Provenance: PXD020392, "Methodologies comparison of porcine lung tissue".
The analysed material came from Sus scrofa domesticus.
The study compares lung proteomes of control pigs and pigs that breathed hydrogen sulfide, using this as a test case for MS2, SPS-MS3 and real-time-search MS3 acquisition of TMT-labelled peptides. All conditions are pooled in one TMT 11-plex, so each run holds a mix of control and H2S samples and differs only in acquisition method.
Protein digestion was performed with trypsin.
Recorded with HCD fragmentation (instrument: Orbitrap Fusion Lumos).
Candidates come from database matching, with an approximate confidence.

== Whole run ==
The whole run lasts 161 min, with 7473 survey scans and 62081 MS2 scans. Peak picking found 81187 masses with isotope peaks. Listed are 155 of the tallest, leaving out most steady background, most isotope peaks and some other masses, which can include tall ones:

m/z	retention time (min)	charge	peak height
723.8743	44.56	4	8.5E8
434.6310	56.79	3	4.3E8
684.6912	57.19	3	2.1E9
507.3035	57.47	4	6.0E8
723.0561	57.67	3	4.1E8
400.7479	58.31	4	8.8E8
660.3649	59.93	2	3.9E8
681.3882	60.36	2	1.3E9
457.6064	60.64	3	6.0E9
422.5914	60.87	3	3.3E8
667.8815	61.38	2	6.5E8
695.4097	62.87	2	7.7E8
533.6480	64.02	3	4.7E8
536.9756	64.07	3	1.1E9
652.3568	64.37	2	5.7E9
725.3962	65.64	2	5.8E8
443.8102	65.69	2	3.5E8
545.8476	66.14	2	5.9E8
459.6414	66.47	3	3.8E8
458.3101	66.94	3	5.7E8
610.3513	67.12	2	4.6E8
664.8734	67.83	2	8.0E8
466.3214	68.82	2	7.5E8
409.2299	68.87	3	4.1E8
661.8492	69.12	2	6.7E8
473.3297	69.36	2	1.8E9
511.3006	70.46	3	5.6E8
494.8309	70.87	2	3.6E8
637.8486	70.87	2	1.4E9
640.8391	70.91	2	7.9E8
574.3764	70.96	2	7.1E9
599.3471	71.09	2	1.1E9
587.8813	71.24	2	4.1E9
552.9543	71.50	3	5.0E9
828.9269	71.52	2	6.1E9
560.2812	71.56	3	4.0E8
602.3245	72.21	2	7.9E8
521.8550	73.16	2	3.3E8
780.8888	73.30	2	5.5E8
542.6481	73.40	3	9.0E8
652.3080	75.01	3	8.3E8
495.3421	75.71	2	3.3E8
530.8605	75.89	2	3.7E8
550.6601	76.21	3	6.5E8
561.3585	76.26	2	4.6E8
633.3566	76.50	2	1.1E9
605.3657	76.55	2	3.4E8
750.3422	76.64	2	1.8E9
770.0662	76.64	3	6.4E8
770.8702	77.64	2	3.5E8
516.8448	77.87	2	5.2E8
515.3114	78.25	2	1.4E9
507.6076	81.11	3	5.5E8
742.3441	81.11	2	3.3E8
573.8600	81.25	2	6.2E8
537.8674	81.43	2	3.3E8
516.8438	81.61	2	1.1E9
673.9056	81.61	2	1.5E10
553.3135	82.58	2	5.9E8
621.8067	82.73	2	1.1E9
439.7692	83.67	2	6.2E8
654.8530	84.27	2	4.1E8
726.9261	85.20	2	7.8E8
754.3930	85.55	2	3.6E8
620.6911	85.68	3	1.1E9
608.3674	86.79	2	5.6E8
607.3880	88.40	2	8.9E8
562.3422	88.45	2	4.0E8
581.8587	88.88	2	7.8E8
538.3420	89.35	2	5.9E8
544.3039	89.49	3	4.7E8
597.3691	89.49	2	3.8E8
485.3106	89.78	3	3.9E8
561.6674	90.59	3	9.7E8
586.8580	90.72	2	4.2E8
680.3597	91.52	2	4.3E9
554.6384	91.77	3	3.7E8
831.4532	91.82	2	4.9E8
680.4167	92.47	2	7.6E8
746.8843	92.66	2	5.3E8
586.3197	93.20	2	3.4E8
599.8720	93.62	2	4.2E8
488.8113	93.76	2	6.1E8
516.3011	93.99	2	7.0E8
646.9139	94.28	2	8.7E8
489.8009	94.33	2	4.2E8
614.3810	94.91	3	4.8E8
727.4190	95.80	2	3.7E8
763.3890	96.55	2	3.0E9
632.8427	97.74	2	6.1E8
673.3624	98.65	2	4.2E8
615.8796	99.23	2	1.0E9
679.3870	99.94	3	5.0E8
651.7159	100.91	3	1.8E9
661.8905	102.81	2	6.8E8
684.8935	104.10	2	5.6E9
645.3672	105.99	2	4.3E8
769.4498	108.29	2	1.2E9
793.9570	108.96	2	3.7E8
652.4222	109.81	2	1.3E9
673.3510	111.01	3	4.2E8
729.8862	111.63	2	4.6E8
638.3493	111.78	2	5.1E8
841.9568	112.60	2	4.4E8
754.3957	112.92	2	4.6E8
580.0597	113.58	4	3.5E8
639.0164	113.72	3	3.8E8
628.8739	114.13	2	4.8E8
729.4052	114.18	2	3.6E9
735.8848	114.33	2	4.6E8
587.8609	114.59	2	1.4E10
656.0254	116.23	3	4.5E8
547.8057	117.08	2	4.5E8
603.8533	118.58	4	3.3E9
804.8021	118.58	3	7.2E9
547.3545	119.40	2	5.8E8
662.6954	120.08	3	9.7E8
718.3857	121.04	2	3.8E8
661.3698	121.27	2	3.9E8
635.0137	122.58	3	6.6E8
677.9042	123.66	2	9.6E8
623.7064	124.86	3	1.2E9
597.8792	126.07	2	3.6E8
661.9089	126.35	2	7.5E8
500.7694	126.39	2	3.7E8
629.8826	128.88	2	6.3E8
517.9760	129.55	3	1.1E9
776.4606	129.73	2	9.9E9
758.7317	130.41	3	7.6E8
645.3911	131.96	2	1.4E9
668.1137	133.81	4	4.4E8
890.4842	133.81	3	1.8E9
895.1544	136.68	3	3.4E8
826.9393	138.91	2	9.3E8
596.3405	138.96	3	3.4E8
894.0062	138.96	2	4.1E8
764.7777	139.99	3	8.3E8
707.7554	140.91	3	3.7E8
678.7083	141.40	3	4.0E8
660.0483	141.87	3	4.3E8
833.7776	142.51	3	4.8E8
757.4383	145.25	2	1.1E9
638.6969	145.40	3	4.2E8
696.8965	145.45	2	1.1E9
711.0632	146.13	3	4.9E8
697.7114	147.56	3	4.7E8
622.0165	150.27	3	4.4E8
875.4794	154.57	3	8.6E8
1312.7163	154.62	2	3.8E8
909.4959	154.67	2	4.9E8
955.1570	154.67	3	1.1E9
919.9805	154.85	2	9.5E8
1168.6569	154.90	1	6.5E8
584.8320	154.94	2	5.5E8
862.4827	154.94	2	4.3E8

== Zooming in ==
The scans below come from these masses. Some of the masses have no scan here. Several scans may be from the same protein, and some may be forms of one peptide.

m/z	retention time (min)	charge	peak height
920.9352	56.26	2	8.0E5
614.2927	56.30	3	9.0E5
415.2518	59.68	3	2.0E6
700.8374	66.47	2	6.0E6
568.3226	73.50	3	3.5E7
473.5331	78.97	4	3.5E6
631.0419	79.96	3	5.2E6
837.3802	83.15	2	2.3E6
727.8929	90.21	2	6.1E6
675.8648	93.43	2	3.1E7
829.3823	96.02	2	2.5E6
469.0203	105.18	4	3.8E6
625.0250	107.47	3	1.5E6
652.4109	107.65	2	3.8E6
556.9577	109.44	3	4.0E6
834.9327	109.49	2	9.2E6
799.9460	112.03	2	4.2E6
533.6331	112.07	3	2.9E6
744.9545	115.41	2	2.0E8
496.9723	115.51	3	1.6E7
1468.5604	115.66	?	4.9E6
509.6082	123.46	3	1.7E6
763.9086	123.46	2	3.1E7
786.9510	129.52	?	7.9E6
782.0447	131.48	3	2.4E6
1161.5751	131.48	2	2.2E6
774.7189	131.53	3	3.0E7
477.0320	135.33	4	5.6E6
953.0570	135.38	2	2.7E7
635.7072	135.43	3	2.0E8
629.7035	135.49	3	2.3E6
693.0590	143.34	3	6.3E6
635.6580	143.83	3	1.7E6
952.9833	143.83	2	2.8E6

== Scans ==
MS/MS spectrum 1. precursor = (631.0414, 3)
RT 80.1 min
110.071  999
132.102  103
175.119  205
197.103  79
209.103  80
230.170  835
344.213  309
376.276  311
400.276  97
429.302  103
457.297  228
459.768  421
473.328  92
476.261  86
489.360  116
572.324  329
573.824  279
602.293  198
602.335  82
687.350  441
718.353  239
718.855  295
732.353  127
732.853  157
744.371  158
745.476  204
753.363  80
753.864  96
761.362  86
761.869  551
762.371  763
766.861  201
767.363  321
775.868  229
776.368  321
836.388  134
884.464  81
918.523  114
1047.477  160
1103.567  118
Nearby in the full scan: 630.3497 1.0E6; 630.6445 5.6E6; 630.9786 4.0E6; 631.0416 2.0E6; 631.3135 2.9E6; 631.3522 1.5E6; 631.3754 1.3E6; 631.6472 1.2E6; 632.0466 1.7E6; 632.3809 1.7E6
Peak assignments:
- 376.276: y1 +K[+229.1629]
- 489.360: y2 +I
- 745.476: y5 +GAQ
- 918.523: b4
- 459.768: b4^2
- 573.824: b6^2 +LN[+0.9840]
- 602.335: b7^2 +G
- 230.170: intact tag
Sequence: [+229.1629]-K[+229.1629]ESDLN[+0.9840]GAQIK[+229.1629]
Posterior probability: 98%
Also possible: -
Source protein: Lamin-B1 (LMNB1, A0A4X1UHX7)

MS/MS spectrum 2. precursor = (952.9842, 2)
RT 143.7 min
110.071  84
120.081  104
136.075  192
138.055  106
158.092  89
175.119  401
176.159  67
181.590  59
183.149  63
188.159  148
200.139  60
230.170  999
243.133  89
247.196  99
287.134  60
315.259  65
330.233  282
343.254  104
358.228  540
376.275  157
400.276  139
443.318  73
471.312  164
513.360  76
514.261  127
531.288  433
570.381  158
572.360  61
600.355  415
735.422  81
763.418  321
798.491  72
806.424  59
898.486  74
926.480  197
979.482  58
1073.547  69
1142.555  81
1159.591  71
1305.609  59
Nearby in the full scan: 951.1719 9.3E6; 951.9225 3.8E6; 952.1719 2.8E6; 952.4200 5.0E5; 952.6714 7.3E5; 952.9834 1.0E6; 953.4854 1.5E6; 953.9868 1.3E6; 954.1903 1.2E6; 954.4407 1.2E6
Peak assignments:
- 175.119: y1 +R
- 531.288: y4 +NLE
- 979.482: y8
- 1142.555: y9 +Y
- 1305.609: y10 +Y
- 358.228: b1 +[+229.1629]-Q
- 471.312: b2 +I
- 600.355: b3 +E
- 763.418: b4 +Y
- 926.480: b5 +Y
- 1073.547: b6 +F
- 158.092: y1-17
- 287.134: y2-17
- 514.261: y4-17
- 330.233: a1
- 443.318: a2
- 572.360: a3
- 735.422: a4
- 898.486: a5
- 243.133: IE internal
- 120.081: immonium F
- 136.075: immonium Y
- 230.170: intact tag
Sequence: [+229.1629]-QIEYYFSVDNLER
Posterior probability: 99%
Also possible: -
Source protein: La ribonucleoprotein 1, translational regulator (A0A8D1LMX5)

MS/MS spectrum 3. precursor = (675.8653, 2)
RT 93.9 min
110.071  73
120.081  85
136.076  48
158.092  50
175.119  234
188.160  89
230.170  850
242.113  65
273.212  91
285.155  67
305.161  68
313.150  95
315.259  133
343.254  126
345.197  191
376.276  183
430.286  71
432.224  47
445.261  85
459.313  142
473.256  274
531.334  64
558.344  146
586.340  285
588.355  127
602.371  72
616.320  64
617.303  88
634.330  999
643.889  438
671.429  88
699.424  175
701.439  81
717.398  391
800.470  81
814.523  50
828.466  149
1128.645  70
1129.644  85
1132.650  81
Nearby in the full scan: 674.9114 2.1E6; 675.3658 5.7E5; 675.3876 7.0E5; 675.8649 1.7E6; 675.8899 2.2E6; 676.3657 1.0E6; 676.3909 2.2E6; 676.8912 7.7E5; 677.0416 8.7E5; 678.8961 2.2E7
Peak assignments:
- 175.119: y1 +R
- 634.330: y6
- 343.254: b1 +[+229.1629]-I
- 430.286: b2 +S
- 531.334: b3 +T
- 602.371: b4 +A
- 717.398: b5 +D
- 158.092: y1-17
- 305.161: y2-17
- 616.320: y6-18
- 617.303: y6-17
- 315.259: a1
- 242.113: PSG internal
- 313.150: PSGA internal
- 120.081: immonium F
- 230.170: intact tag
Sequence: [+229.1629]-ISTADPSGAFR
Posterior probability: 99%
Also possible: -
Source protein: Laminin subunit beta-3 (A0A8D0PQX7)

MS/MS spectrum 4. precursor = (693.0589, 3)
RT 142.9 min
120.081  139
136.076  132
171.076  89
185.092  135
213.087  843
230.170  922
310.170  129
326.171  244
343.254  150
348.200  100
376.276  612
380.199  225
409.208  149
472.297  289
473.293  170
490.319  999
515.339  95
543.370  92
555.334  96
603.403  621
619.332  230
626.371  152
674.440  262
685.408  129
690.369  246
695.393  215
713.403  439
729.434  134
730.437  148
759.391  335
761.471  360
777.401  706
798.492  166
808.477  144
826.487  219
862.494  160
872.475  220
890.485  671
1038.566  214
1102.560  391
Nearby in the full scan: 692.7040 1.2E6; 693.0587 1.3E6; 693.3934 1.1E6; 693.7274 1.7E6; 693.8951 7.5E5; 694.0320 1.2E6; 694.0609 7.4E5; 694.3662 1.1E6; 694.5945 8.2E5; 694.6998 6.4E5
Peak assignments:
- 376.276: y1 +K[+229.1629]
- 490.319: y2 +N
- 603.403: y3 +I
- 674.440: y4 +A
- 761.471: y5 +S
- 343.254: b1 +[+229.1629]-L
- 472.297: b2 +E
- 619.332: b3 +M[+15.9949]
- 690.369: b4 +A
- 777.401: b5 +S
- 890.485: b6 +L
- 1102.560: b8 +PD
- 473.293: y2-17
- 555.334: b3-64
- 626.371: b4-64
- 713.403: b5-64
- 759.391: b5-18
- 826.487: b6-64
- 872.475: b6-18
- 1038.566: b8-64
- 862.494: a6
- 185.092: PD-28 internal
- 213.087: PD internal
- 326.171: LPD internal
- 230.170: intact tag
Sequence: [+229.1629]-LEM[+15.9949]ASLPDLTSAINK[+229.1629]
Posterior probability: 99%
Also possible: -
Source protein: Laminin subunit beta-3 (A0A8D0PQX7)

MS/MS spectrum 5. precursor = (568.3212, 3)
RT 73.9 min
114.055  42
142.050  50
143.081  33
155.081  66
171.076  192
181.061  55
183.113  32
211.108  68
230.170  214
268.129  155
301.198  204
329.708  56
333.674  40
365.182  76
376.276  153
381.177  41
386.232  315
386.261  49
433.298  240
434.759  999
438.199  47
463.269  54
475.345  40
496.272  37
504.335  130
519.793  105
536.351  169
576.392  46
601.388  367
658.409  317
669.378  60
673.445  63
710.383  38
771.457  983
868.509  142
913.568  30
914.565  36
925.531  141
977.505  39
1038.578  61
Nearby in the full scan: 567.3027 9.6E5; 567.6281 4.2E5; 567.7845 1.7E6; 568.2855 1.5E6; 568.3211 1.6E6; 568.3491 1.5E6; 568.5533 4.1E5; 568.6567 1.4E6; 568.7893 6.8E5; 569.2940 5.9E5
Peak assignments:
- 376.276: y1 +K[+229.1629]
- 475.345: y2 +V
- 576.392: y3 +T
- 673.445: y4 +P
- 496.272: b2 +[+229.1629]-EH
- 333.674: b4-18^2
- 230.170: intact tag
Sequence: [+229.1629]-EHSTFQAPTVK[+229.1629]
Posterior probability: 90%
Also possible: -
Source protein: Translocating chain-associated membrane protein 1 (A0A8D1FAY0)

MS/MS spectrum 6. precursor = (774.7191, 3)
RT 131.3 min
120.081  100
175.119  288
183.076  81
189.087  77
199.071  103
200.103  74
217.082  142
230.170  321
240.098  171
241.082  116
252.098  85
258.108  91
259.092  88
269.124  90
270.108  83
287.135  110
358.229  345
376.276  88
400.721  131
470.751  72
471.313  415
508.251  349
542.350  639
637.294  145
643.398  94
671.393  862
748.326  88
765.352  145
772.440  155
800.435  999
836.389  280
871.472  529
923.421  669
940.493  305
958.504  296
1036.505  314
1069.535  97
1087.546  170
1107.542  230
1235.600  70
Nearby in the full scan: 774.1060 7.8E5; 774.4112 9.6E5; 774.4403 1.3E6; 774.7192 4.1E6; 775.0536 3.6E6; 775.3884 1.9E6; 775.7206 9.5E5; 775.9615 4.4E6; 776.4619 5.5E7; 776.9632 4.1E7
Peak assignments:
- 175.119: y1 +R
- 508.251: y4 +GFE
- 637.294: y5 +E
- 765.352: y6 +Q
- 836.389: y7 +A
- 923.421: y8 +S
- 1036.505: y9 +L
- 1107.542: y10 +A
- 1235.600: y11 +Q
- 358.229: b1 +[+229.1629]-Q
- 471.313: b2 +L
- 542.350: b3 +A
- 671.393: b4 +E
- 800.435: b5 +E
- 871.472: b6 +A
- 958.504: b7 +S
- 1087.546: b8 +E
- 287.135: y2-17
- 748.326: y6-17
- 940.493: b7-18
- 1069.535: b8-18
- 643.398: a4
- 772.440: a5
- 189.087: SE-28 internal
- 199.071: SE-18 internal
- 200.103: QA internal
- 217.082: SE internal
- 240.098: EQ-18 internal
- 241.082: EE-18 internal
- 258.108: EQ internal
- 259.092: EE internal
- 120.081: immonium F
- 230.170: intact tag
Sequence: [+229.1629]-QLAEEASEQALSAQEGFER
Posterior probability: 99%
Also possible: -
Source protein: Laminin subunit beta-3 (A0A8D0PQX7)

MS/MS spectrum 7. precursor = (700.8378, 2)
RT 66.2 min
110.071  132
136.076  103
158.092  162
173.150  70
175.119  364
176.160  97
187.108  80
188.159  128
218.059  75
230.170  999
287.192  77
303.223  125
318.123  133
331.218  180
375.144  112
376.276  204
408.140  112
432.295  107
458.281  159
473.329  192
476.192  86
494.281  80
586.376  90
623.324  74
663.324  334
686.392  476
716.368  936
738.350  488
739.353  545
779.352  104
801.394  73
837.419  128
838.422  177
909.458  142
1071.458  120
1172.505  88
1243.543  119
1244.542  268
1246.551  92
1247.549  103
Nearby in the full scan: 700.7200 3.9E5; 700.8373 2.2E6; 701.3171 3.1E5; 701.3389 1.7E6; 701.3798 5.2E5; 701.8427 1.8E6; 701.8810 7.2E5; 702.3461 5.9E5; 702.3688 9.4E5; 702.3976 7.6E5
Peak assignments:
- 175.119: y1 +R
- 663.324: y6
- 331.218: b1 +[+229.1629]-T
- 494.281: b2 +Y
- 623.324: b3 +E
- 738.350: b4 +D
- 837.419: b5 +V
- 158.092: y1-17
- 318.123: y2-17
- 375.144: y3-17
- 476.192: y4-17
- 303.223: a1
- 408.140: YED internal
- 136.076: immonium Y
- 230.170: intact tag
Sequence: [+229.1629]-TYEDVATGC[+57.0215]R
Posterior probability: 99%
Also possible: -
Source protein: Laminin subunit beta-3 (A0A8D0PQX7)

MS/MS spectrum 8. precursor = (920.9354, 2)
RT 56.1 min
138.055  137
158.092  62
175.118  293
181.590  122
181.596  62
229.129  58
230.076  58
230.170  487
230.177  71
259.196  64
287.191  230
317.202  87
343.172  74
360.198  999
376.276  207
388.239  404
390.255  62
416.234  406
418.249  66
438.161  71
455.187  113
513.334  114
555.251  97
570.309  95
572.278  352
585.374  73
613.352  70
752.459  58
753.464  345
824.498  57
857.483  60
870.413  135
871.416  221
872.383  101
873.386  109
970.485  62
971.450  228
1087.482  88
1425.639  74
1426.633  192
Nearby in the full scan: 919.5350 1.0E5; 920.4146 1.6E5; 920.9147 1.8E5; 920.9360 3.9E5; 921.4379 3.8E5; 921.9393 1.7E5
Peak assignments:
- 175.118: y1 +R
- 360.198: y4 +GGA
- 572.278: y6 +PD
- 872.383: y10
- 971.450: y11 +V
- 1425.639: y16
- 287.191: b1 +[+229.1629]-G
- 416.234: b2 +E
- 570.309: b4 +PG
- 870.413: b7 +AND
- 158.092: y1-17
- 229.129: y2-17
- 343.172: y4-17
- 555.251: y6-17
- 259.196: a1
- 388.239: a2
- 230.076: ND internal
- 455.187: PGAND internal
- 230.170: intact tag
- 873.386: y10 13C
Sequence: [+229.1629]-GEPGANDVGGGEPDGGAR
Posterior probability: 90%
Also possible: -
Source protein: La ribonucleoprotein 1, translational regulator (A0A8D1LMX5)

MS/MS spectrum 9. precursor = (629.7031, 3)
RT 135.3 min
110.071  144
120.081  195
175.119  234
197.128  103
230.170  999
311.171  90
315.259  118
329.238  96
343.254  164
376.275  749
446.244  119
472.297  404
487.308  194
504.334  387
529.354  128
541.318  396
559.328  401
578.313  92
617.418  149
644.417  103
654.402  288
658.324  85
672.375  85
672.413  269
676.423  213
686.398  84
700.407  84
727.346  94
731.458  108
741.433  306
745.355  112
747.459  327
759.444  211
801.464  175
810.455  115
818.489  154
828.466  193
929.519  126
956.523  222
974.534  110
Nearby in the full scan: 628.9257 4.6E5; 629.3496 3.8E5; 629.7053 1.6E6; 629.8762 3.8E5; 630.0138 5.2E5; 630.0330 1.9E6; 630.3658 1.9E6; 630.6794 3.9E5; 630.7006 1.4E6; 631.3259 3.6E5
Peak assignments: none
Sequence: no peptide assigned

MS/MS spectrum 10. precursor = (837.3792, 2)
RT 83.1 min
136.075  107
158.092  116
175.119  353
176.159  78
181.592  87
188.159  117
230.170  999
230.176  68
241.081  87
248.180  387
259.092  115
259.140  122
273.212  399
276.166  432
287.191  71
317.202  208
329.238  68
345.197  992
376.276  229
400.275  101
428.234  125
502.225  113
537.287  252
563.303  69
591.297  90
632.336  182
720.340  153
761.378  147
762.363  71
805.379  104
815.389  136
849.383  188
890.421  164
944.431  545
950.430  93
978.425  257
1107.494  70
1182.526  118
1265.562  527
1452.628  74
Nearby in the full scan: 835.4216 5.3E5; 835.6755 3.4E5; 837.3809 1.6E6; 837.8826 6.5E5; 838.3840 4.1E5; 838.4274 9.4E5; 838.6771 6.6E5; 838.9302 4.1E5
Peak assignments:
- 175.119: y1 +R
- 276.166: y2 +T
- 632.336: y5 +INE
- 761.378: y6 +E
- 890.421: y7 +E
- 1182.526: y9 +YE
- 345.197: b1 +[+229.1629]-N[+0.9840]
- 158.092: y1-17
- 259.140: y2-17
- 502.225: y4-17
- 1265.562: y10-64
- 428.234: b2-64
- 591.297: b3-64
- 720.340: b4-64
- 849.383: b5-64
- 978.425: b6-64
- 317.202: a1
- 805.379: parent-64^2
- 136.075: immonium Y
- 230.170: intact tag
Sequence: [+229.1629]-N[+0.9840]M[+15.9949]YEEEINETR
Posterior probability: 99%
Also possible: -
Source protein: Lamin-B1 (LMNB1, A0A4X1UHX7)

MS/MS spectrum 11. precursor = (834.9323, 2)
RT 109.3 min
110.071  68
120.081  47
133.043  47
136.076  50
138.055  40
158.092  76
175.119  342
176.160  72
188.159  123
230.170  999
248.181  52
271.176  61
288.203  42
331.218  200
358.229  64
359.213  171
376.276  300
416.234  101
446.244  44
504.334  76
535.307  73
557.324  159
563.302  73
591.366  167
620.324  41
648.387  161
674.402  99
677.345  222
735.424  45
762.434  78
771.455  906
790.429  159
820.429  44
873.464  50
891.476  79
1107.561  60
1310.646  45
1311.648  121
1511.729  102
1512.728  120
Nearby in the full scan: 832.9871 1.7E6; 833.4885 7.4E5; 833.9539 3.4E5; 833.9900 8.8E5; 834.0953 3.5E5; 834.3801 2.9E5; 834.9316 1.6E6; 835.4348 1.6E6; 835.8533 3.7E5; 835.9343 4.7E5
Peak assignments:
- 175.119: y1 +R
- 288.203: y2 +I
- 359.213: b1 +[+229.1629]-E
- 416.234: b2 +G
- 563.302: b3 +F
- 620.324: b4 +G
- 677.345: b5 +G
- 790.429: b6 +L
- 891.476: b7 +T
- 158.092: y1-17
- 271.176: y2-17
- 873.464: b7-18
- 331.218: a1
- 535.307: a3
- 762.434: a6
- 120.081: immonium F
- 133.043: immonium C(cam)
- 230.170: intact tag
Sequence: [+229.1629]-EGFGGLTC[+57.0215]STAAIR
Posterior probability: 99%
Also possible: -
Source protein: Laminin subunit beta-3 (A0A8D0PQX7)

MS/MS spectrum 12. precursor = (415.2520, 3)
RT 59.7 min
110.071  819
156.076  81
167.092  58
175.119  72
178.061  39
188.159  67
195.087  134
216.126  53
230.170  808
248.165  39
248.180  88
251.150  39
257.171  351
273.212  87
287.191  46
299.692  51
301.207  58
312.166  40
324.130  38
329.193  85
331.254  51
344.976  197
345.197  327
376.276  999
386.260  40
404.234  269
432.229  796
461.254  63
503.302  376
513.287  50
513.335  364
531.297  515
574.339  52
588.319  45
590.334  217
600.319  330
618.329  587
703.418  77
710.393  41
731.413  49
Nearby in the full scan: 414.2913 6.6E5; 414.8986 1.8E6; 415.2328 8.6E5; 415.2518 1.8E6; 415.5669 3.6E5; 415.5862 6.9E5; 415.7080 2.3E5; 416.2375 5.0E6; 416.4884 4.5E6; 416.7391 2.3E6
Peak assignments:
- 376.276: y1 +K[+229.1629]
- 513.335: y2 +H
- 257.171: y2^2
- 345.197: b1 +[+229.1629]-D
- 432.229: b2 +S
- 531.297: b3 +V
- 618.329: b4 +S
- 731.413: b5 +L
- 513.287: b3-18
- 600.319: b4-18
- 404.234: a2
- 503.302: a3
- 590.334: a4
- 703.418: a5
- 251.150: LH internal
- 110.071: immonium H
- 230.170: intact tag
Sequence: [+229.1629]-DSVSLHK[+229.1629]
Posterior probability: 99%
Also possible: -
Source protein: Ubiquitin carboxyl-terminal hydrolase 24 (USP24, A0A8D1WZ57)

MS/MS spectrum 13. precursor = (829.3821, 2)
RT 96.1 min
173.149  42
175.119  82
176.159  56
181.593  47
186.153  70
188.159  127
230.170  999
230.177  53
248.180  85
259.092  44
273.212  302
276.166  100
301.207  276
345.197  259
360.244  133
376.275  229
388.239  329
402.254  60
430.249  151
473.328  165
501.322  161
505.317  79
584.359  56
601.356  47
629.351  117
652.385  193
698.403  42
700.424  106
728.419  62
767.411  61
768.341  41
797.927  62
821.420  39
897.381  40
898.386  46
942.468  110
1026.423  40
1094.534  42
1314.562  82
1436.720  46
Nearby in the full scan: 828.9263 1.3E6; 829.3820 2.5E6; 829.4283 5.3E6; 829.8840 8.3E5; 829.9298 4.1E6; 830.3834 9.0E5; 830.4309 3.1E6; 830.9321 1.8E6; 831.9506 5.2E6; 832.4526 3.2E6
Relative to scan 10, this peptide measures about 15.99 Da lighter. Recurring here: scan 10's b1, y1 and y2.
Peak assignments:
- 175.119: y1 +R
- 276.166: y2 +T
- 345.197: b1 +[+229.1629]-N[+0.9840]
- 768.341: b4 +MYE
- 897.381: b5 +E
- 1026.423: b6 +E
- 230.170: intact tag
Sequence: [+229.1629]-N[+0.9840]MYEEEINETR
Posterior probability: 85%
Also possible: -
Source protein: Lamin-B1 (LMNB1, A0A4X1UHX7)

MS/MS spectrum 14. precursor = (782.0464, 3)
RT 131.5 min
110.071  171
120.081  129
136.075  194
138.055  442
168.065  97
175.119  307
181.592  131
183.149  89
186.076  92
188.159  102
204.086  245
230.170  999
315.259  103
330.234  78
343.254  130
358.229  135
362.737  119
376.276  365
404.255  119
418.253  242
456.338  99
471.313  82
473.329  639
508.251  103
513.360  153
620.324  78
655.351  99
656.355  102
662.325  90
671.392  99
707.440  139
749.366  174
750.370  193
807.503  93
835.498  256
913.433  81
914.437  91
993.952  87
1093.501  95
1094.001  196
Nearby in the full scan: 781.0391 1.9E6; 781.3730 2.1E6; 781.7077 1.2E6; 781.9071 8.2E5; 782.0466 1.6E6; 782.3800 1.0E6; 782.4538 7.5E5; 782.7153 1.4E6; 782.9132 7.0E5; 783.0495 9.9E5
Peak assignments:
- 175.119: y1 +R
- 508.251: y4 +GFE
- 993.952: y18^2
- 358.229: b1 +[+229.1629]-Q
- 471.313: b2 +L
- 671.392: b4 +AE
- 330.234: a1
- 120.081: immonium F
- 230.170: intact tag
Sequence: [+229.1629]-QLAEEASEQALSAQEGFER with a sodium ion in place of a proton (+21.982 Da); the site is not settled
Posterior probability: 40%
Also possible: -
Source protein: Laminin subunit beta-3 (A0A8D0PQX7), if the peptide is right

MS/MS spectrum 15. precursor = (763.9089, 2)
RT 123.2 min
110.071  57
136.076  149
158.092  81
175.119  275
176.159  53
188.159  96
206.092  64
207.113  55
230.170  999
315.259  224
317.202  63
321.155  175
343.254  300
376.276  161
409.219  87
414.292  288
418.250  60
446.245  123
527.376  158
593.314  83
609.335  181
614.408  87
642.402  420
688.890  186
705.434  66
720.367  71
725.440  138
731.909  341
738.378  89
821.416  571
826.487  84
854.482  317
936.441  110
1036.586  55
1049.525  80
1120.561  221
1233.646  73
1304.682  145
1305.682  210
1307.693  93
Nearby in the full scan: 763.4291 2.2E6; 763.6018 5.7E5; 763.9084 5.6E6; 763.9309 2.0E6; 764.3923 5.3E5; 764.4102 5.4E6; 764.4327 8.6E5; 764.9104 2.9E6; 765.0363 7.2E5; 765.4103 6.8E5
Peak assignments:
- 175.119: y1 +R
- 409.219: y3 +AY
- 609.335: y5 +IS
- 738.378: y6 +E
- 343.254: b1 +[+229.1629]-L
- 414.292: b2 +A
- 527.376: b3 +L
- 642.402: b4 +D
- 158.092: y1-17
- 321.155: y2-17
- 720.367: y6-18
- 821.416: y7-64
- 936.441: y8-64
- 1049.525: y9-64
- 1120.561: y10-64
- 725.440: b5-64
- 854.482: b6-64
- 315.259: a1
- 614.408: a4
- 731.909: parent-64^2
- 136.076: immonium Y
- 230.170: intact tag
Sequence: [+229.1629]-LALDM[+15.9949]EISAYR
Posterior probability: 99%
Also possible: -
Source protein: Lamin-B1 (LMNB1, A0A4X1UHX7)

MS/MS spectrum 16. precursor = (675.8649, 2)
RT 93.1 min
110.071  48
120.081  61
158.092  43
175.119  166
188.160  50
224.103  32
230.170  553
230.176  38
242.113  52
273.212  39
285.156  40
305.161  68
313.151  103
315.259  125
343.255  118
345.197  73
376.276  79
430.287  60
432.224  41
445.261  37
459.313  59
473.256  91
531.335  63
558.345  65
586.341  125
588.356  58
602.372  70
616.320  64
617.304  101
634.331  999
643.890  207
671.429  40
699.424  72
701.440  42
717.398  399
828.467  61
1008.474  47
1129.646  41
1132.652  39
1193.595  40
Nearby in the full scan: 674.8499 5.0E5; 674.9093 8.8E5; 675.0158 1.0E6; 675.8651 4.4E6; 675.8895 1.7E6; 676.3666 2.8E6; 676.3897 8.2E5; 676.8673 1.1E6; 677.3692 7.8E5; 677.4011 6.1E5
The same precursor as scan 3. The peaks in common include scan 3's b1, b2, b3, b4, b5, y1 and y6.
Peak assignments:
- 175.119: y1 +R
- 634.331: y6
- 1008.474: y10
- 343.255: b1 +[+229.1629]-I
- 430.287: b2 +S
- 531.335: b3 +T
- 602.372: b4 +A
- 717.398: b5 +D
- 158.092: y1-17
- 305.161: y2-17
- 616.320: y6-18
- 617.304: y6-17
- 315.259: a1
- 224.103: PSG-18 internal
- 242.113: PSG internal
- 313.151: PSGA internal
- 120.081: immonium F
- 230.170: intact tag
Sequence: [+229.1629]-ISTADPSGAFR
Posterior probability: 99%
Also possible: -
Source protein: Laminin subunit beta-3 (A0A8D0PQX7)

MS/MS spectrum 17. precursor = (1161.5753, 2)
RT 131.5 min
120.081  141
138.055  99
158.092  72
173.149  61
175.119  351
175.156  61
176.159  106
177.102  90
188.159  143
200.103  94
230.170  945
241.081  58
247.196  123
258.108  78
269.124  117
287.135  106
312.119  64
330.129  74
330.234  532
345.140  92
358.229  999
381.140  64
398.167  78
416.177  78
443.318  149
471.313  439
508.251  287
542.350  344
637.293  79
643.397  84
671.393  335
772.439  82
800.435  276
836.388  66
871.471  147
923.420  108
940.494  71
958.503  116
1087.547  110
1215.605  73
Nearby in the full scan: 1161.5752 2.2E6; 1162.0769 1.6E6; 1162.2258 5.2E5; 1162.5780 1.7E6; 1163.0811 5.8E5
Same neutral mass as scan 6, at another charge and at about the same time. The peaks in common include scan 6's b6, b7, b8, y1, y4, y5, y7 and y8.
Peak assignments:
- 175.119: y1 +R
- 508.251: y4 +GFE
- 637.293: y5 +E
- 836.388: y7 +AQ
- 923.420: y8 +S
- 358.229: b1 +[+229.1629]-Q
- 471.313: b2 +L
- 542.350: b3 +A
- 671.393: b4 +E
- 800.435: b5 +E
- 871.471: b6 +A
- 958.503: b7 +S
- 1087.547: b8 +E
- 1215.605: b9 +Q
- 158.092: y1-17
- 287.135: y2-17
- 940.494: b7-18
- 330.234: a1
- 443.318: a2
- 643.397: a4
- 772.439: a5
- 200.103: QA internal
- 258.108: EQ internal
- 312.119: AEE-18 internal
- 330.129: AEE internal
- 345.140: SEQ internal
- 416.177: ASEQ internal
- 120.081: immonium F
- 230.170: intact tag
Sequence: [+229.1629]-QLAEEASEQALSAQEGFER
Posterior probability: 99%
Also possible: -
Source protein: Laminin subunit beta-3 (A0A8D0PQX7)

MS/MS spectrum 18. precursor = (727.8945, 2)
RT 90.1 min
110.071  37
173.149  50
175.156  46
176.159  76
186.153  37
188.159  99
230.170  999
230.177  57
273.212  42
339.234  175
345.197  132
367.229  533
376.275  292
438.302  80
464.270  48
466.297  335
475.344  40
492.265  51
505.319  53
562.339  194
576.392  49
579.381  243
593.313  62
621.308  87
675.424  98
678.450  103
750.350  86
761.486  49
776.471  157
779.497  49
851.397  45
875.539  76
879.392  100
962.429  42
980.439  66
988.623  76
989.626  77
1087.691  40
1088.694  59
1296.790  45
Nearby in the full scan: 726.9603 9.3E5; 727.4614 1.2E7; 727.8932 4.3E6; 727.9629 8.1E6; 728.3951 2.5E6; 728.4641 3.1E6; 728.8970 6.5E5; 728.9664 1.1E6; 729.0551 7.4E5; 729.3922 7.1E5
Peak assignments:
- 376.275: y1 +K[+229.1629]
- 475.344: y2 +V
- 576.392: y3 +T
- 345.197: b1 +[+229.1629]-D
- 492.265: b2 +F
- 621.308: b3 +E
- 750.350: b4 +E
- 879.392: b5 +E
- 980.439: b6 +T
- 962.429: b6-18
- 464.270: a2
- 593.313: a3
- 851.397: a5
- 230.170: intact tag
Sequence: [+229.1629]-DFEEETVK[+229.1629]
Posterior probability: 99%
Also possible: -
Source protein: La ribonucleoprotein 1, translational regulator (A0A8D1LMX5)
Looks chimeric with: [+229.1629]-HVLVTLGEK[+229.1629]/2 at m/z 727.46, with b2 466.297, y2 505.319, y3 562.339, b3 579.381, y4 675.424, b4 678.450, y5 776.471, b5 779.497, y6 875.539, y7 988.623, y8 1087.691

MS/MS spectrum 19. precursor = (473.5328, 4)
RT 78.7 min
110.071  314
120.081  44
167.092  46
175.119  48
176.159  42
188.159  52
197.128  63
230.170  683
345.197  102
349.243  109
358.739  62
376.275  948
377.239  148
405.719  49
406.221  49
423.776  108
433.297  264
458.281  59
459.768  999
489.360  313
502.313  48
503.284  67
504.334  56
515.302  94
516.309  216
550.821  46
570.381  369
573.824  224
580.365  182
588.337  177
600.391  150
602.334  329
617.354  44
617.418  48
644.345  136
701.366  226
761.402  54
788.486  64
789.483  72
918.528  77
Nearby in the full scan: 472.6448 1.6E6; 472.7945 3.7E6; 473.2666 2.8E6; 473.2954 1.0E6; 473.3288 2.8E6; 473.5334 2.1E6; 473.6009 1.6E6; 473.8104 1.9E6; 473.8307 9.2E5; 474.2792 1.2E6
Same neutral mass as scan 1, at another charge. The peaks in common include scan 1's b4, b4^2, b6^2, b7^2, y1 and y2.
Peak assignments:
- 376.275: y1 +K[+229.1629]
- 489.360: y2 +I
- 617.418: y3 +Q
- 358.739: b2^2 +[+229.1629]-K[+229.1629]E
- 918.528: b4 +SD
- 459.768: b4^2
- 516.309: b5^2 +L
- 573.824: b6^2 +N[+0.9840]
- 602.334: b7^2 +G
- 600.391: y3-17
- 230.170: intact tag
Sequence: [+229.1629]-K[+229.1629]ESDLN[+0.9840]GAQIK[+229.1629]
Posterior probability: 99%
Also possible: -
Source protein: Lamin-B1 (LMNB1, A0A4X1UHX7)

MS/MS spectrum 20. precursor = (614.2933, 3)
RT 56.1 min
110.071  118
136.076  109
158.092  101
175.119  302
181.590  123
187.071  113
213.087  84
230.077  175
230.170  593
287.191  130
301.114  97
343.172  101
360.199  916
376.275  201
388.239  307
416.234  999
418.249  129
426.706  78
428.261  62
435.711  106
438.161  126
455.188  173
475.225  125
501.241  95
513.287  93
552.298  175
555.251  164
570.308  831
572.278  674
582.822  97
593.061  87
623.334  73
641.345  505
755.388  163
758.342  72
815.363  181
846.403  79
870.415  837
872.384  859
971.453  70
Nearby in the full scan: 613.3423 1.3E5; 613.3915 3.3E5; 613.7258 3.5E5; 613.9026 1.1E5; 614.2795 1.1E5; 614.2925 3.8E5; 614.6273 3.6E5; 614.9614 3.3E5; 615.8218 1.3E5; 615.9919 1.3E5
The same neutral mass as scan 8, at another charge and at about the same time. Recurring here: scan 8's b2, b4, b7, y1, y4, y6, y10 and y11.
Peak assignments:
- 175.119: y1 +R
- 360.199: y4 +GGA
- 475.225: y5 +D
- 572.278: y6 +P
- 758.342: y8 +GE
- 815.363: y9 +G
- 872.384: y10 +G
- 971.453: y11 +V
- 287.191: b1 +[+229.1629]-G
- 416.234: b2 +E
- 513.287: b3 +P
- 570.308: b4 +G
- 641.345: b5 +A
- 755.388: b6 +N
- 870.415: b7 +D
- 158.092: y1-17
- 343.172: y4-17
- 555.251: y6-17
- 552.298: b4-18
- 623.334: b5-18
- 388.239: a2
- 187.071: GE internal
- 213.087: PD internal
- 230.077: ND internal
- 301.114: AND internal
- 455.188: PGAND internal
- 230.170: intact tag
Sequence: [+229.1629]-GEPGANDVGGGEPDGGAR
Posterior probability: 99%
Also possible: -
Source protein: La ribonucleoprotein 1, translational regulator (A0A8D1LMX5)

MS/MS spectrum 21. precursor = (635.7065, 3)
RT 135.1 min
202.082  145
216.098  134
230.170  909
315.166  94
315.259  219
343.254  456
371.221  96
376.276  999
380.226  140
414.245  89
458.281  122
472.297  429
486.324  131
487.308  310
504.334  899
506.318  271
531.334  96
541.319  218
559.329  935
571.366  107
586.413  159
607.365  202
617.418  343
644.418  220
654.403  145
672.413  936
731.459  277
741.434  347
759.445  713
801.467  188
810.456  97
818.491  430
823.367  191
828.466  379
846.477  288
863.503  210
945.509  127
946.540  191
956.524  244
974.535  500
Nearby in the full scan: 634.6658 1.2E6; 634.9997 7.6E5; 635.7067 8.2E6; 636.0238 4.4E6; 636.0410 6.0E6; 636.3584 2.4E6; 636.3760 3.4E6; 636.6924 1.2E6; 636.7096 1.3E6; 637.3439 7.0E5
Peak assignments:
- 376.276: y1 +K[+229.1629]
- 504.334: y2 +Q
- 617.418: y3 +L
- 731.459: y4 +N
- 818.491: y5 +S
- 343.254: b1 +[+229.1629]-I
- 472.297: b2 +E
- 559.329: b3 +S
- 672.413: b4 +L
- 759.445: b5 +S
- 846.477: b6 +S
- 974.535: b7 +Q
- 486.324: y2-18
- 487.308: y2-17
- 801.467: y5-17
- 541.319: b3-18
- 654.403: b4-18
- 741.434: b5-18
- 828.466: b6-18
- 956.524: b7-18
- 315.259: a1
- 531.334: a3
- 644.418: a4
- 946.540: a7
- 202.082: SN internal
- 216.098: SQ internal
- 315.166: LSN internal
- 230.170: intact tag
Sequence: [+229.1629]-IESLSSQLSNLQK[+229.1629]
Posterior probability: 99%
Also possible: -
Source protein: Lamin-B1 (LMNB1, A0A4X1UHX7)

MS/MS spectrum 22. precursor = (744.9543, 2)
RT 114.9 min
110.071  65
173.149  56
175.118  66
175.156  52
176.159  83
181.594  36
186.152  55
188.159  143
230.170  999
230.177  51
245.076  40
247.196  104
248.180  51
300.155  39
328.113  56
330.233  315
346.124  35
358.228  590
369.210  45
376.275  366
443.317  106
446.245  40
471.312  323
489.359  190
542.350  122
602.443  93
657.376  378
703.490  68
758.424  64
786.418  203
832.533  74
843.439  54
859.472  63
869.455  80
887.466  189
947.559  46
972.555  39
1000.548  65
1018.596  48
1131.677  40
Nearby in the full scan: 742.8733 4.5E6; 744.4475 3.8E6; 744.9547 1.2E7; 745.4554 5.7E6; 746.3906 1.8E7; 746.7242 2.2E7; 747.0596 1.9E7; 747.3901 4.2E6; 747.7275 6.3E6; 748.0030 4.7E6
Peak assignments:
- 376.275: y1 +K[+229.1629]
- 489.359: y2 +L
- 602.443: y3 +L
- 703.490: y4 +T
- 832.533: y5 +E
- 947.559: y6 +D
- 1018.596: y7 +A
- 1131.677: y8 +L
- 358.228: b1 +[+229.1629]-Q
- 471.312: b2 +L
- 542.350: b3 +A
- 657.376: b4 +D
- 786.418: b5 +E
- 887.466: b6 +T
- 1000.548: b7 +L
- 869.455: b6-18
- 330.233: a1
- 443.317: a2
- 758.424: a5
- 859.472: a6
- 972.555: a7
- 245.076: DE internal
- 300.155: LAD internal
- 328.113: DET-18 internal
- 346.124: DET internal
- 230.170: intact tag
Sequence: [+229.1629]-QLADETLLK[+229.1629]
Posterior probability: 99%
Also possible: -
Source protein: Lamin-B1 (LMNB1, A0A4X1UHX7)

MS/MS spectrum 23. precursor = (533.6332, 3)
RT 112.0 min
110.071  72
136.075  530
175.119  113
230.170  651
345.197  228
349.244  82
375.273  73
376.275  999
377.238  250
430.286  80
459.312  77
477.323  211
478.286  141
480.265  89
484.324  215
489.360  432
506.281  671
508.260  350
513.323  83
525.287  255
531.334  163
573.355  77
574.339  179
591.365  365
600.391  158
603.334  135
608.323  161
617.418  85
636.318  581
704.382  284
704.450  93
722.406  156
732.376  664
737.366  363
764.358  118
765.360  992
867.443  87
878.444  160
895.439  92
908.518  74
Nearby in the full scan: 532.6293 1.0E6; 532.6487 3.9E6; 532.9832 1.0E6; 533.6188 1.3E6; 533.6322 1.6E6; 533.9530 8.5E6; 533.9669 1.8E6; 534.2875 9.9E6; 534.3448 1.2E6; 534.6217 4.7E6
Peak assignments:
- 376.275: y1 +K[+229.1629]
- 489.360: y2 +I
- 617.418: y3 +Q
- 704.450: y4 +S
- 377.238: b1 +[+229.1629]-F
- 506.281: b2 +E
- 603.334: b3 +P
- 732.376: b4 +E
- 895.439: b5 +Y
- 600.391: y3-17
- 349.244: a1
- 478.286: a2
- 704.382: a4
- 867.443: a5
- 136.075: immonium Y
- 230.170: intact tag
Sequence: [+229.1629]-FEPEYSQIK[+229.1629]
Posterior probability: 99%
Also possible: -
Source protein: La ribonucleoprotein 1, translational regulator (A0A8D1LMX5)
Looks chimeric with: [+229.1629]-DYQELMNTK[+229.1629]/3 at m/z 533.95, with y2 477.323, b2 508.260, y3 591.365, b3 636.318, y4 722.406, b4 765.360, b5 878.444

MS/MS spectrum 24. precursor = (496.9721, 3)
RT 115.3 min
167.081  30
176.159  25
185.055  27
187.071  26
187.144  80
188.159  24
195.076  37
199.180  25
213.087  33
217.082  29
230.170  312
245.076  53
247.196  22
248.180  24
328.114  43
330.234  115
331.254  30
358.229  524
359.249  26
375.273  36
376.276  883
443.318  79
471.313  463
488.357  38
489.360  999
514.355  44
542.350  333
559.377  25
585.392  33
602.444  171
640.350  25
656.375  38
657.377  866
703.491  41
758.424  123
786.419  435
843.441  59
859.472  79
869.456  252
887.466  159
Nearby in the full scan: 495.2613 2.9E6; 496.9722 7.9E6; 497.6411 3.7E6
Same neutral mass as scan 22, in a different charge state and at about the same time. The peaks in common include that scan's b3, b4, b5, b6, y1, y2, y3 and y4.
Peak assignments:
- 376.276: y1 +K[+229.1629]
- 489.360: y2 +L
- 602.444: y3 +L
- 703.491: y4 +T
- 358.229: b1 +[+229.1629]-Q
- 471.313: b2 +L
- 542.350: b3 +A
- 657.377: b4 +D
- 786.419: b5 +E
- 887.466: b6 +T
- 359.249: y1-17
- 640.350: b4-17
- 869.456: b6-18
- 330.234: a1
- 443.318: a2
- 514.355: a3
- 758.424: a5
- 859.472: a6
- 187.071: AD internal
- 217.082: DE-28 internal
- 245.076: DE internal
- 230.170: intact tag
Sequence: [+229.1629]-QLADETLLK[+229.1629]
Posterior probability: 99%
Also possible: -
Source protein: Lamin-B1 (LMNB1, A0A4X1UHX7)

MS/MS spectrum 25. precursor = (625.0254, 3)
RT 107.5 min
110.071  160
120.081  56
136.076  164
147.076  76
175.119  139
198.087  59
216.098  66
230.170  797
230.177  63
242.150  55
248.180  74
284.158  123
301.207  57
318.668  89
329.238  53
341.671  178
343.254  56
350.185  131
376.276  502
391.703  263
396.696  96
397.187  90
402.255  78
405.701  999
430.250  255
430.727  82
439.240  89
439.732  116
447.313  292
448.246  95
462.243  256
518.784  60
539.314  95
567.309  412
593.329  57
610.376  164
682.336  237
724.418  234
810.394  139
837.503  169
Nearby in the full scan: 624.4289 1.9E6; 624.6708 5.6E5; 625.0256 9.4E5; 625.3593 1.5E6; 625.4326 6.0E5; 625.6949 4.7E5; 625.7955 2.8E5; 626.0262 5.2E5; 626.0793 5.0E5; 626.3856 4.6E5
Peak assignments:
- 376.276: y1 +K[+229.1629]
- 447.313: y2 +A
- 610.376: y3 +Y
- 724.418: y4 +N
- 837.503: y5 +L
- 301.207: b1 +[+229.1629]-A
- 430.250: b2 +E
- 567.309: b3 +H
- 284.158: b3^2
- 682.336: b4 +D
- 341.671: b4^2
- 810.394: b5 +Q
- 405.701: b5^2
- 462.243: b6^2 +L
- 518.784: b7^2 +L
- 396.696: b5-18^2
- 397.187: b5-17^2
- 402.255: a2
- 539.314: a3
- 242.150: QL internal
- 110.071: immonium H
- 136.076: immonium Y
- 230.170: intact tag
Sequence: [+229.1629]-AEHDQLLLNYAK[+229.1629]
Posterior probability: 99%
Also possible: -
Source protein: Lamin-B1 (LMNB1, A0A4X1UHX7)

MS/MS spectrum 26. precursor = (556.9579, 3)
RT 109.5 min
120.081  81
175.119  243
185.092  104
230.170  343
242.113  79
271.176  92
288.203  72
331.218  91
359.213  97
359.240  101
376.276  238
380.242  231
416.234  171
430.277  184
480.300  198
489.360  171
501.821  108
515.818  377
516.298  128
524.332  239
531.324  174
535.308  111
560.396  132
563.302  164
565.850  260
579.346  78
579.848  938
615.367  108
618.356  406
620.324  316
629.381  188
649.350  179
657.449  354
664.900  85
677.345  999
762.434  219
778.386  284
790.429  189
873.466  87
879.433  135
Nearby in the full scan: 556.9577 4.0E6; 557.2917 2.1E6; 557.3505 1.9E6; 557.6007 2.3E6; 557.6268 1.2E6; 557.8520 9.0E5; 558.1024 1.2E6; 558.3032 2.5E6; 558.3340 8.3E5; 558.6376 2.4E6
Same neutral mass as scan 11, at another charge and at about the same time. Shared peaks include that scan's b1, b2, b3, b4, b5, b6, y1 and y2.
Peak assignments:
- 175.119: y1 +R
- 288.203: y2 +I
- 359.240: y3 +A
- 430.277: y4 +A
- 531.324: y5 +T
- 618.356: y6 +S
- 778.386: y7 +C[+57.0215]
- 879.433: y8 +T
- 359.213: b1 +[+229.1629]-E
- 416.234: b2 +G
- 563.302: b3 +F
- 620.324: b4 +G
- 677.345: b5 +G
- 790.429: b6 +L
- 271.176: y2-17
- 873.466: b7-18
- 331.218: a1
- 535.308: a3
- 649.350: a5
- 762.434: a6
- 120.081: immonium F
- 230.170: intact tag
Sequence: [+229.1629]-EGFGGLTC[+57.0215]STAAIR
Posterior probability: 99%
Also possible: -
Source protein: Laminin subunit beta-3 (A0A8D0PQX7)

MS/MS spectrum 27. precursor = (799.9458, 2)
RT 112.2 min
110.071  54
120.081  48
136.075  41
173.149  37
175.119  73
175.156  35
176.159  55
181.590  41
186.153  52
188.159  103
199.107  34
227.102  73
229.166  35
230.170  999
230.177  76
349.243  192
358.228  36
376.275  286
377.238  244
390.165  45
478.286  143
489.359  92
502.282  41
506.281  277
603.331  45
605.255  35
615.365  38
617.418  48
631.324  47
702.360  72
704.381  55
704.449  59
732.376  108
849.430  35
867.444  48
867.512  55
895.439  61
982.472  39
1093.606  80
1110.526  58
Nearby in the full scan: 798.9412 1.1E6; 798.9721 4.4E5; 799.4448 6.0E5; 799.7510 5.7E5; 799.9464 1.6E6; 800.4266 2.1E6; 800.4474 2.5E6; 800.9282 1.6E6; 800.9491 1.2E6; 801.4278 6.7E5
Same neutral mass as scan 23, in a different charge state and at about the same time. Recurring here: that scan's b2, b3, b4, b5, y1, y2, y3 and y4.
Peak assignments:
- 376.275: y1 +K[+229.1629]
- 489.359: y2 +I
- 617.418: y3 +Q
- 704.449: y4 +S
- 867.512: y5 +Y
- 1093.606: y7 +PE
- 377.238: b1 +[+229.1629]-F
- 506.281: b2 +E
- 603.331: b3 +P
- 732.376: b4 +E
- 895.439: b5 +Y
- 982.472: b6 +S
- 1110.526: b7 +Q
- 349.243: a1
- 478.286: a2
- 704.381: a4
- 867.444: a5
- 199.107: EP-28 internal
- 227.102: EP internal
- 390.165: PEY internal
- 605.255: PEYSQ internal
- 120.081: immonium F
- 136.075: immonium Y
- 230.170: intact tag
Sequence: [+229.1629]-FEPEYSQIK[+229.1629]
Posterior probability: 99%
Also possible: -
Source protein: La ribonucleoprotein 1, translational regulator (A0A8D1LMX5)

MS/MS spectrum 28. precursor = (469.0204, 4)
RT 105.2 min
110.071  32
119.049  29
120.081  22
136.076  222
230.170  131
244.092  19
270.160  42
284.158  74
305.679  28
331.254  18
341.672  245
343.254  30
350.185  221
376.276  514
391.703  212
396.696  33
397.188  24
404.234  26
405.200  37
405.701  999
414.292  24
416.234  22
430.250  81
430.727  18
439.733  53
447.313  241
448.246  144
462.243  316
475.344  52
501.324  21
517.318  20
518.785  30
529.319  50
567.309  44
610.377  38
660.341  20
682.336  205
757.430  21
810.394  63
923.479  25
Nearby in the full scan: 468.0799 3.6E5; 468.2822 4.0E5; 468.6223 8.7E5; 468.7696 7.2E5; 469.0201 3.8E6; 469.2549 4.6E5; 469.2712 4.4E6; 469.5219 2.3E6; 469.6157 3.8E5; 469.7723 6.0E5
Same neutral mass as scan 25, at another charge, but 2 min earlier. The peaks in common include that scan's b4^2, b5, b5^2, b6^2, b7^2, y1, y2 and y3.
Peak assignments:
- 376.276: y1 +K[+229.1629]
- 447.313: y2 +A
- 610.377: y3 +Y
- 430.250: b2 +[+229.1629]-AE
- 567.309: b3 +H
- 284.158: b3^2
- 682.336: b4 +D
- 341.672: b4^2
- 810.394: b5 +Q
- 405.701: b5^2
- 923.479: b6 +L
- 462.243: b6^2
- 518.785: b7^2 +L
- 396.696: b5-18^2
- 397.188: b5-17^2
- 244.092: DQ internal
- 110.071: immonium H
- 136.076: immonium Y
- 230.170: intact tag
Sequence: [+229.1629]-AEHDQLLLNYAK[+229.1629]
Posterior probability: 99%
Also possible: -
Source protein: Lamin-B1 (LMNB1, A0A4X1UHX7)

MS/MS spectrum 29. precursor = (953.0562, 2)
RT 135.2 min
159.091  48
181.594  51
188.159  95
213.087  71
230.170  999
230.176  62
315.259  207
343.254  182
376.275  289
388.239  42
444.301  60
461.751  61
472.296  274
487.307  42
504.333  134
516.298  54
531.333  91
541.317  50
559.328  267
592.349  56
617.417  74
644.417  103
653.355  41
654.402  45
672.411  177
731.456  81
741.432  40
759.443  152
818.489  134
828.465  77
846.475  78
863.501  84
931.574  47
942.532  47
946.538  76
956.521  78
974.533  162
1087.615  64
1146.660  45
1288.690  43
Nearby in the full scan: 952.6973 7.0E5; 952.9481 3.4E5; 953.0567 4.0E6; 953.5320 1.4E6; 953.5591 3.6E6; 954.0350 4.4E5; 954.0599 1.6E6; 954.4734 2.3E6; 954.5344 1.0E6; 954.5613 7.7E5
The same neutral mass as scan 21, in a different charge state and at about the same time. Shared peaks include that scan's b5, b6, b7, y1, y2, y3, y4 and y5.
Peak assignments:
- 376.275: y1 +K[+229.1629]
- 504.333: y2 +Q
- 617.417: y3 +L
- 731.456: y4 +N
- 818.489: y5 +S
- 931.574: y6 +L
- 1146.660: y8 +SQ
- 343.254: b1 +[+229.1629]-I
- 472.296: b2 +E
- 559.328: b3 +S
- 672.411: b4 +L
- 759.443: b5 +S
- 846.475: b6 +S
- 974.533: b7 +Q
- 1087.615: b8 +L
- 1288.690: b10 +SN
- 487.307: y2-17
- 541.317: b3-18
- 654.402: b4-18
- 741.432: b5-18
- 828.465: b6-18
- 956.521: b7-18
- 315.259: a1
- 444.301: a2
- 531.333: a3
- 644.417: a4
- 946.538: a7
- 230.170: intact tag
Sequence: [+229.1629]-IESLSSQLSNLQK[+229.1629]
Posterior probability: 99%
Also possible: -
Source protein: Lamin-B1 (LMNB1, A0A4X1UHX7)

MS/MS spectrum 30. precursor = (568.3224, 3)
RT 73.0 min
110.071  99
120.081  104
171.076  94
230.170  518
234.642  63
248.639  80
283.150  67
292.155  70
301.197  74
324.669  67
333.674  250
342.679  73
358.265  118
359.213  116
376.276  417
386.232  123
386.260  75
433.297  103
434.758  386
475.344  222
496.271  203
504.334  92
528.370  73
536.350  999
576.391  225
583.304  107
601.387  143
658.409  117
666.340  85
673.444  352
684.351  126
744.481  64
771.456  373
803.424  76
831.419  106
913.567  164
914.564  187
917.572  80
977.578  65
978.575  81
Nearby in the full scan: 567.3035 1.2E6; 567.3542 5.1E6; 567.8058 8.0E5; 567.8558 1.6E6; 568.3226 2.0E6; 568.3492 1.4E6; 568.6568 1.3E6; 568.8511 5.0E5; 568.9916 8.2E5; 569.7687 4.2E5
The same precursor as scan 5. The peaks in common include scan 5's b2, y1, y2, y3 and y4.
Peak assignments:
- 376.276: y1 +K[+229.1629]
- 475.344: y2 +V
- 576.391: y3 +T
- 673.444: y4 +P
- 744.481: y5 +A
- 359.213: b1 +[+229.1629]-E
- 496.271: b2 +H
- 248.639: b2^2
- 583.304: b3 +S
- 292.155: b3^2
- 684.351: b4 +T
- 342.679: b4^2
- 831.419: b5 +F
- 358.265: y1-18
- 283.150: b3-18^2
- 666.340: b4-18
- 333.674: b4-18^2
- 803.424: a5
- 110.071: immonium H
- 120.081: immonium F
- 230.170: intact tag
Sequence: [+229.1629]-EHSTFQAPTVK[+229.1629]
Posterior probability: 99%
Also possible: -
Source protein: Translocating chain-associated membrane protein 1 (A0A8D1FAY0)

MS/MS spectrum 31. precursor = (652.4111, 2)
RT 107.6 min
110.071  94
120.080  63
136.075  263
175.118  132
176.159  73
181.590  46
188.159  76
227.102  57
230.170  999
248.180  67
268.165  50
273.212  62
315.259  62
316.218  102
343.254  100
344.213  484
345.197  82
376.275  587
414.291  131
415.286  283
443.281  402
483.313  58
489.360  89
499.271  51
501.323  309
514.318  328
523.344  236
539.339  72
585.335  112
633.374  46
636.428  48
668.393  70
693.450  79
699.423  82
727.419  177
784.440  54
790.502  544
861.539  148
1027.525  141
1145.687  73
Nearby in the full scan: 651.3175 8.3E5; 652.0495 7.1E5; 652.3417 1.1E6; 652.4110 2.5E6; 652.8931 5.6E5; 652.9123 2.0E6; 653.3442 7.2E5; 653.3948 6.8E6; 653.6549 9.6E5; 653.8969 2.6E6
Peak assignments:
- 376.275: y1 +K[+229.1629]
- 523.344: y2 +F
- 636.428: y3 +I
- 693.450: y4 +G
- 790.502: y5 +P
- 861.539: y6 +A
- 344.213: b1 +[+229.1629]-N
- 443.281: b2 +V
- 514.318: b3 +A
- 668.393: b5 +PG
- 316.218: a1
- 415.286: a2
- 268.165: VAP internal
- 120.080: immonium F
- 230.170: intact tag
Sequence: [+229.1629]-NVAPGIFK[+229.1629]
Posterior probability: 99%
Also possible: -
Source protein: Ubiquitin carboxyl-terminal hydrolase 24 (USP24, A0A8D1WZ57)

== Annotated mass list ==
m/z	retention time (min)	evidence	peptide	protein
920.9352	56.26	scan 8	[+229.1629]-GEPGANDVGGGEPDGGAR	La ribonucleoprotein 1, translational regulator (A0A8D1LMX5)
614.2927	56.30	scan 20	[+229.1629]-GEPGANDVGGGEPDGGAR	La ribonucleoprotein 1, translational regulator (A0A8D1LMX5)
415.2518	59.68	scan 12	[+229.1629]-DSVSLHK[+229.1629]	USP24
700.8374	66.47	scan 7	[+229.1629]-TYEDVATGC[+57.0215]R	Laminin subunit beta-3 (A0A8D0PQX7)
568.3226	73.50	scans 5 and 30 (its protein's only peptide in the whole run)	[+229.1629]-EHSTFQAPTVK[+229.1629]	Translocating chain-associated membrane protein 1 (A0A8D1FAY0) (rests on one peptide)
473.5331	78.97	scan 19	[+229.1629]-K[+229.1629]ESDLN[+0.9840]GAQIK[+229.1629]	LMNB1
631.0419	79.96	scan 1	[+229.1629]-K[+229.1629]ESDLN[+0.9840]GAQIK[+229.1629]	LMNB1
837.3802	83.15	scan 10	[+229.1629]-N[+0.9840]M[+15.9949]YEEEINETR	LMNB1
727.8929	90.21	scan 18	[+229.1629]-DFEEETVK[+229.1629]	La ribonucleoprotein 1, translational regulator (A0A8D1LMX5)
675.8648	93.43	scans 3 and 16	[+229.1629]-ISTADPSGAFR	Laminin subunit beta-3 (A0A8D0PQX7)
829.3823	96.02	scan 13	[+229.1629]-N[+0.9840]MYEEEINETR	LMNB1
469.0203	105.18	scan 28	[+229.1629]-AEHDQLLLNYAK[+229.1629]	LMNB1
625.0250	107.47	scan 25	[+229.1629]-AEHDQLLLNYAK[+229.1629]	LMNB1
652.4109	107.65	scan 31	[+229.1629]-NVAPGIFK[+229.1629]	USP24
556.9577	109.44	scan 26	[+229.1629]-EGFGGLTC[+57.0215]STAAIR	Laminin subunit beta-3 (A0A8D0PQX7)
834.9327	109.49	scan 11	[+229.1629]-EGFGGLTC[+57.0215]STAAIR	Laminin subunit beta-3 (A0A8D0PQX7)
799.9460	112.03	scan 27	[+229.1629]-FEPEYSQIK[+229.1629]	La ribonucleoprotein 1, translational regulator (A0A8D1LMX5)
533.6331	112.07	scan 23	[+229.1629]-FEPEYSQIK[+229.1629]	La ribonucleoprotein 1, translational regulator (A0A8D1LMX5)
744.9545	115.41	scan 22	[+229.1629]-QLADETLLK[+229.1629]	LMNB1
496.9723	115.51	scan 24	[+229.1629]-QLADETLLK[+229.1629]	LMNB1
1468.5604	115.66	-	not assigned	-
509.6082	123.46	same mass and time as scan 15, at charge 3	[+229.1629]-LALDM[+15.9949]EISAYR	LMNB1
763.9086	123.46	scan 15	[+229.1629]-LALDM[+15.9949]EISAYR	LMNB1
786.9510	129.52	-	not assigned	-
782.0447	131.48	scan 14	[+229.1629]-QLAEEASEQALSAQEGFER, carrying a sodium ion in place of a proton (+21.982 Da) at an undetermined site (only a guess)	Laminin subunit beta-3 (A0A8D0PQX7), if the peptide is right
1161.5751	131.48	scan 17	[+229.1629]-QLAEEASEQALSAQEGFER	Laminin subunit beta-3 (A0A8D0PQX7)
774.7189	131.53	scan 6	[+229.1629]-QLAEEASEQALSAQEGFER	Laminin subunit beta-3 (A0A8D0PQX7)
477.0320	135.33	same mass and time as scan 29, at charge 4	[+229.1629]-IESLSSQLSNLQK[+229.1629]	LMNB1
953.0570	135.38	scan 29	[+229.1629]-IESLSSQLSNLQK[+229.1629]	LMNB1
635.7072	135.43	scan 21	[+229.1629]-IESLSSQLSNLQK[+229.1629]	LMNB1
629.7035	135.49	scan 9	not assigned	-
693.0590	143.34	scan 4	[+229.1629]-LEM[+15.9949]ASLPDLTSAINK[+229.1629]	Laminin subunit beta-3 (A0A8D0PQX7)
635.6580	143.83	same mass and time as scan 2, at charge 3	[+229.1629]-QIEYYFSVDNLER	La ribonucleoprotein 1, translational regulator (A0A8D1LMX5)
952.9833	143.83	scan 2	[+229.1629]-QIEYYFSVDNLER	La ribonucleoprotein 1, translational regulator (A0A8D1LMX5)

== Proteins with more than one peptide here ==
- Scans 1, 10, 13, 15, 19, 21, 22, 24, 25, 28 and 29: 6 peptides of Lamin-B1 (LMNB1, A0A4X1UHX7). These scans cover residues 112-134, 183-191, 210-220, 300-312 and 368-378 of its 586 residues.
- Scans 2, 8, 18, 20, 23 and 27: 4 peptides of La ribonucleoprotein 1, translational regulator (A0A8D1LMX5). These scans cover residues 39-56, 414-426, 701-709 and 979-986 of its 1102 residues.
- Scans 3, 4, 6, 7, 11, 16, 17 and 26: 5 peptides of Laminin subunit beta-3 (A0A8D0PQX7). These scans cover residues 505-518, 524-533, 707-717, 773-787 and 1063-1081 of its 1173 residues. Scan 14 may belong here too.
- Scans 12 and 31: 2 peptides of Ubiquitin carboxyl-terminal hydrolase 24 (USP24, A0A8D1WZ57). These scans cover residues 860-866 and 2357-2364 of its 2619 residues.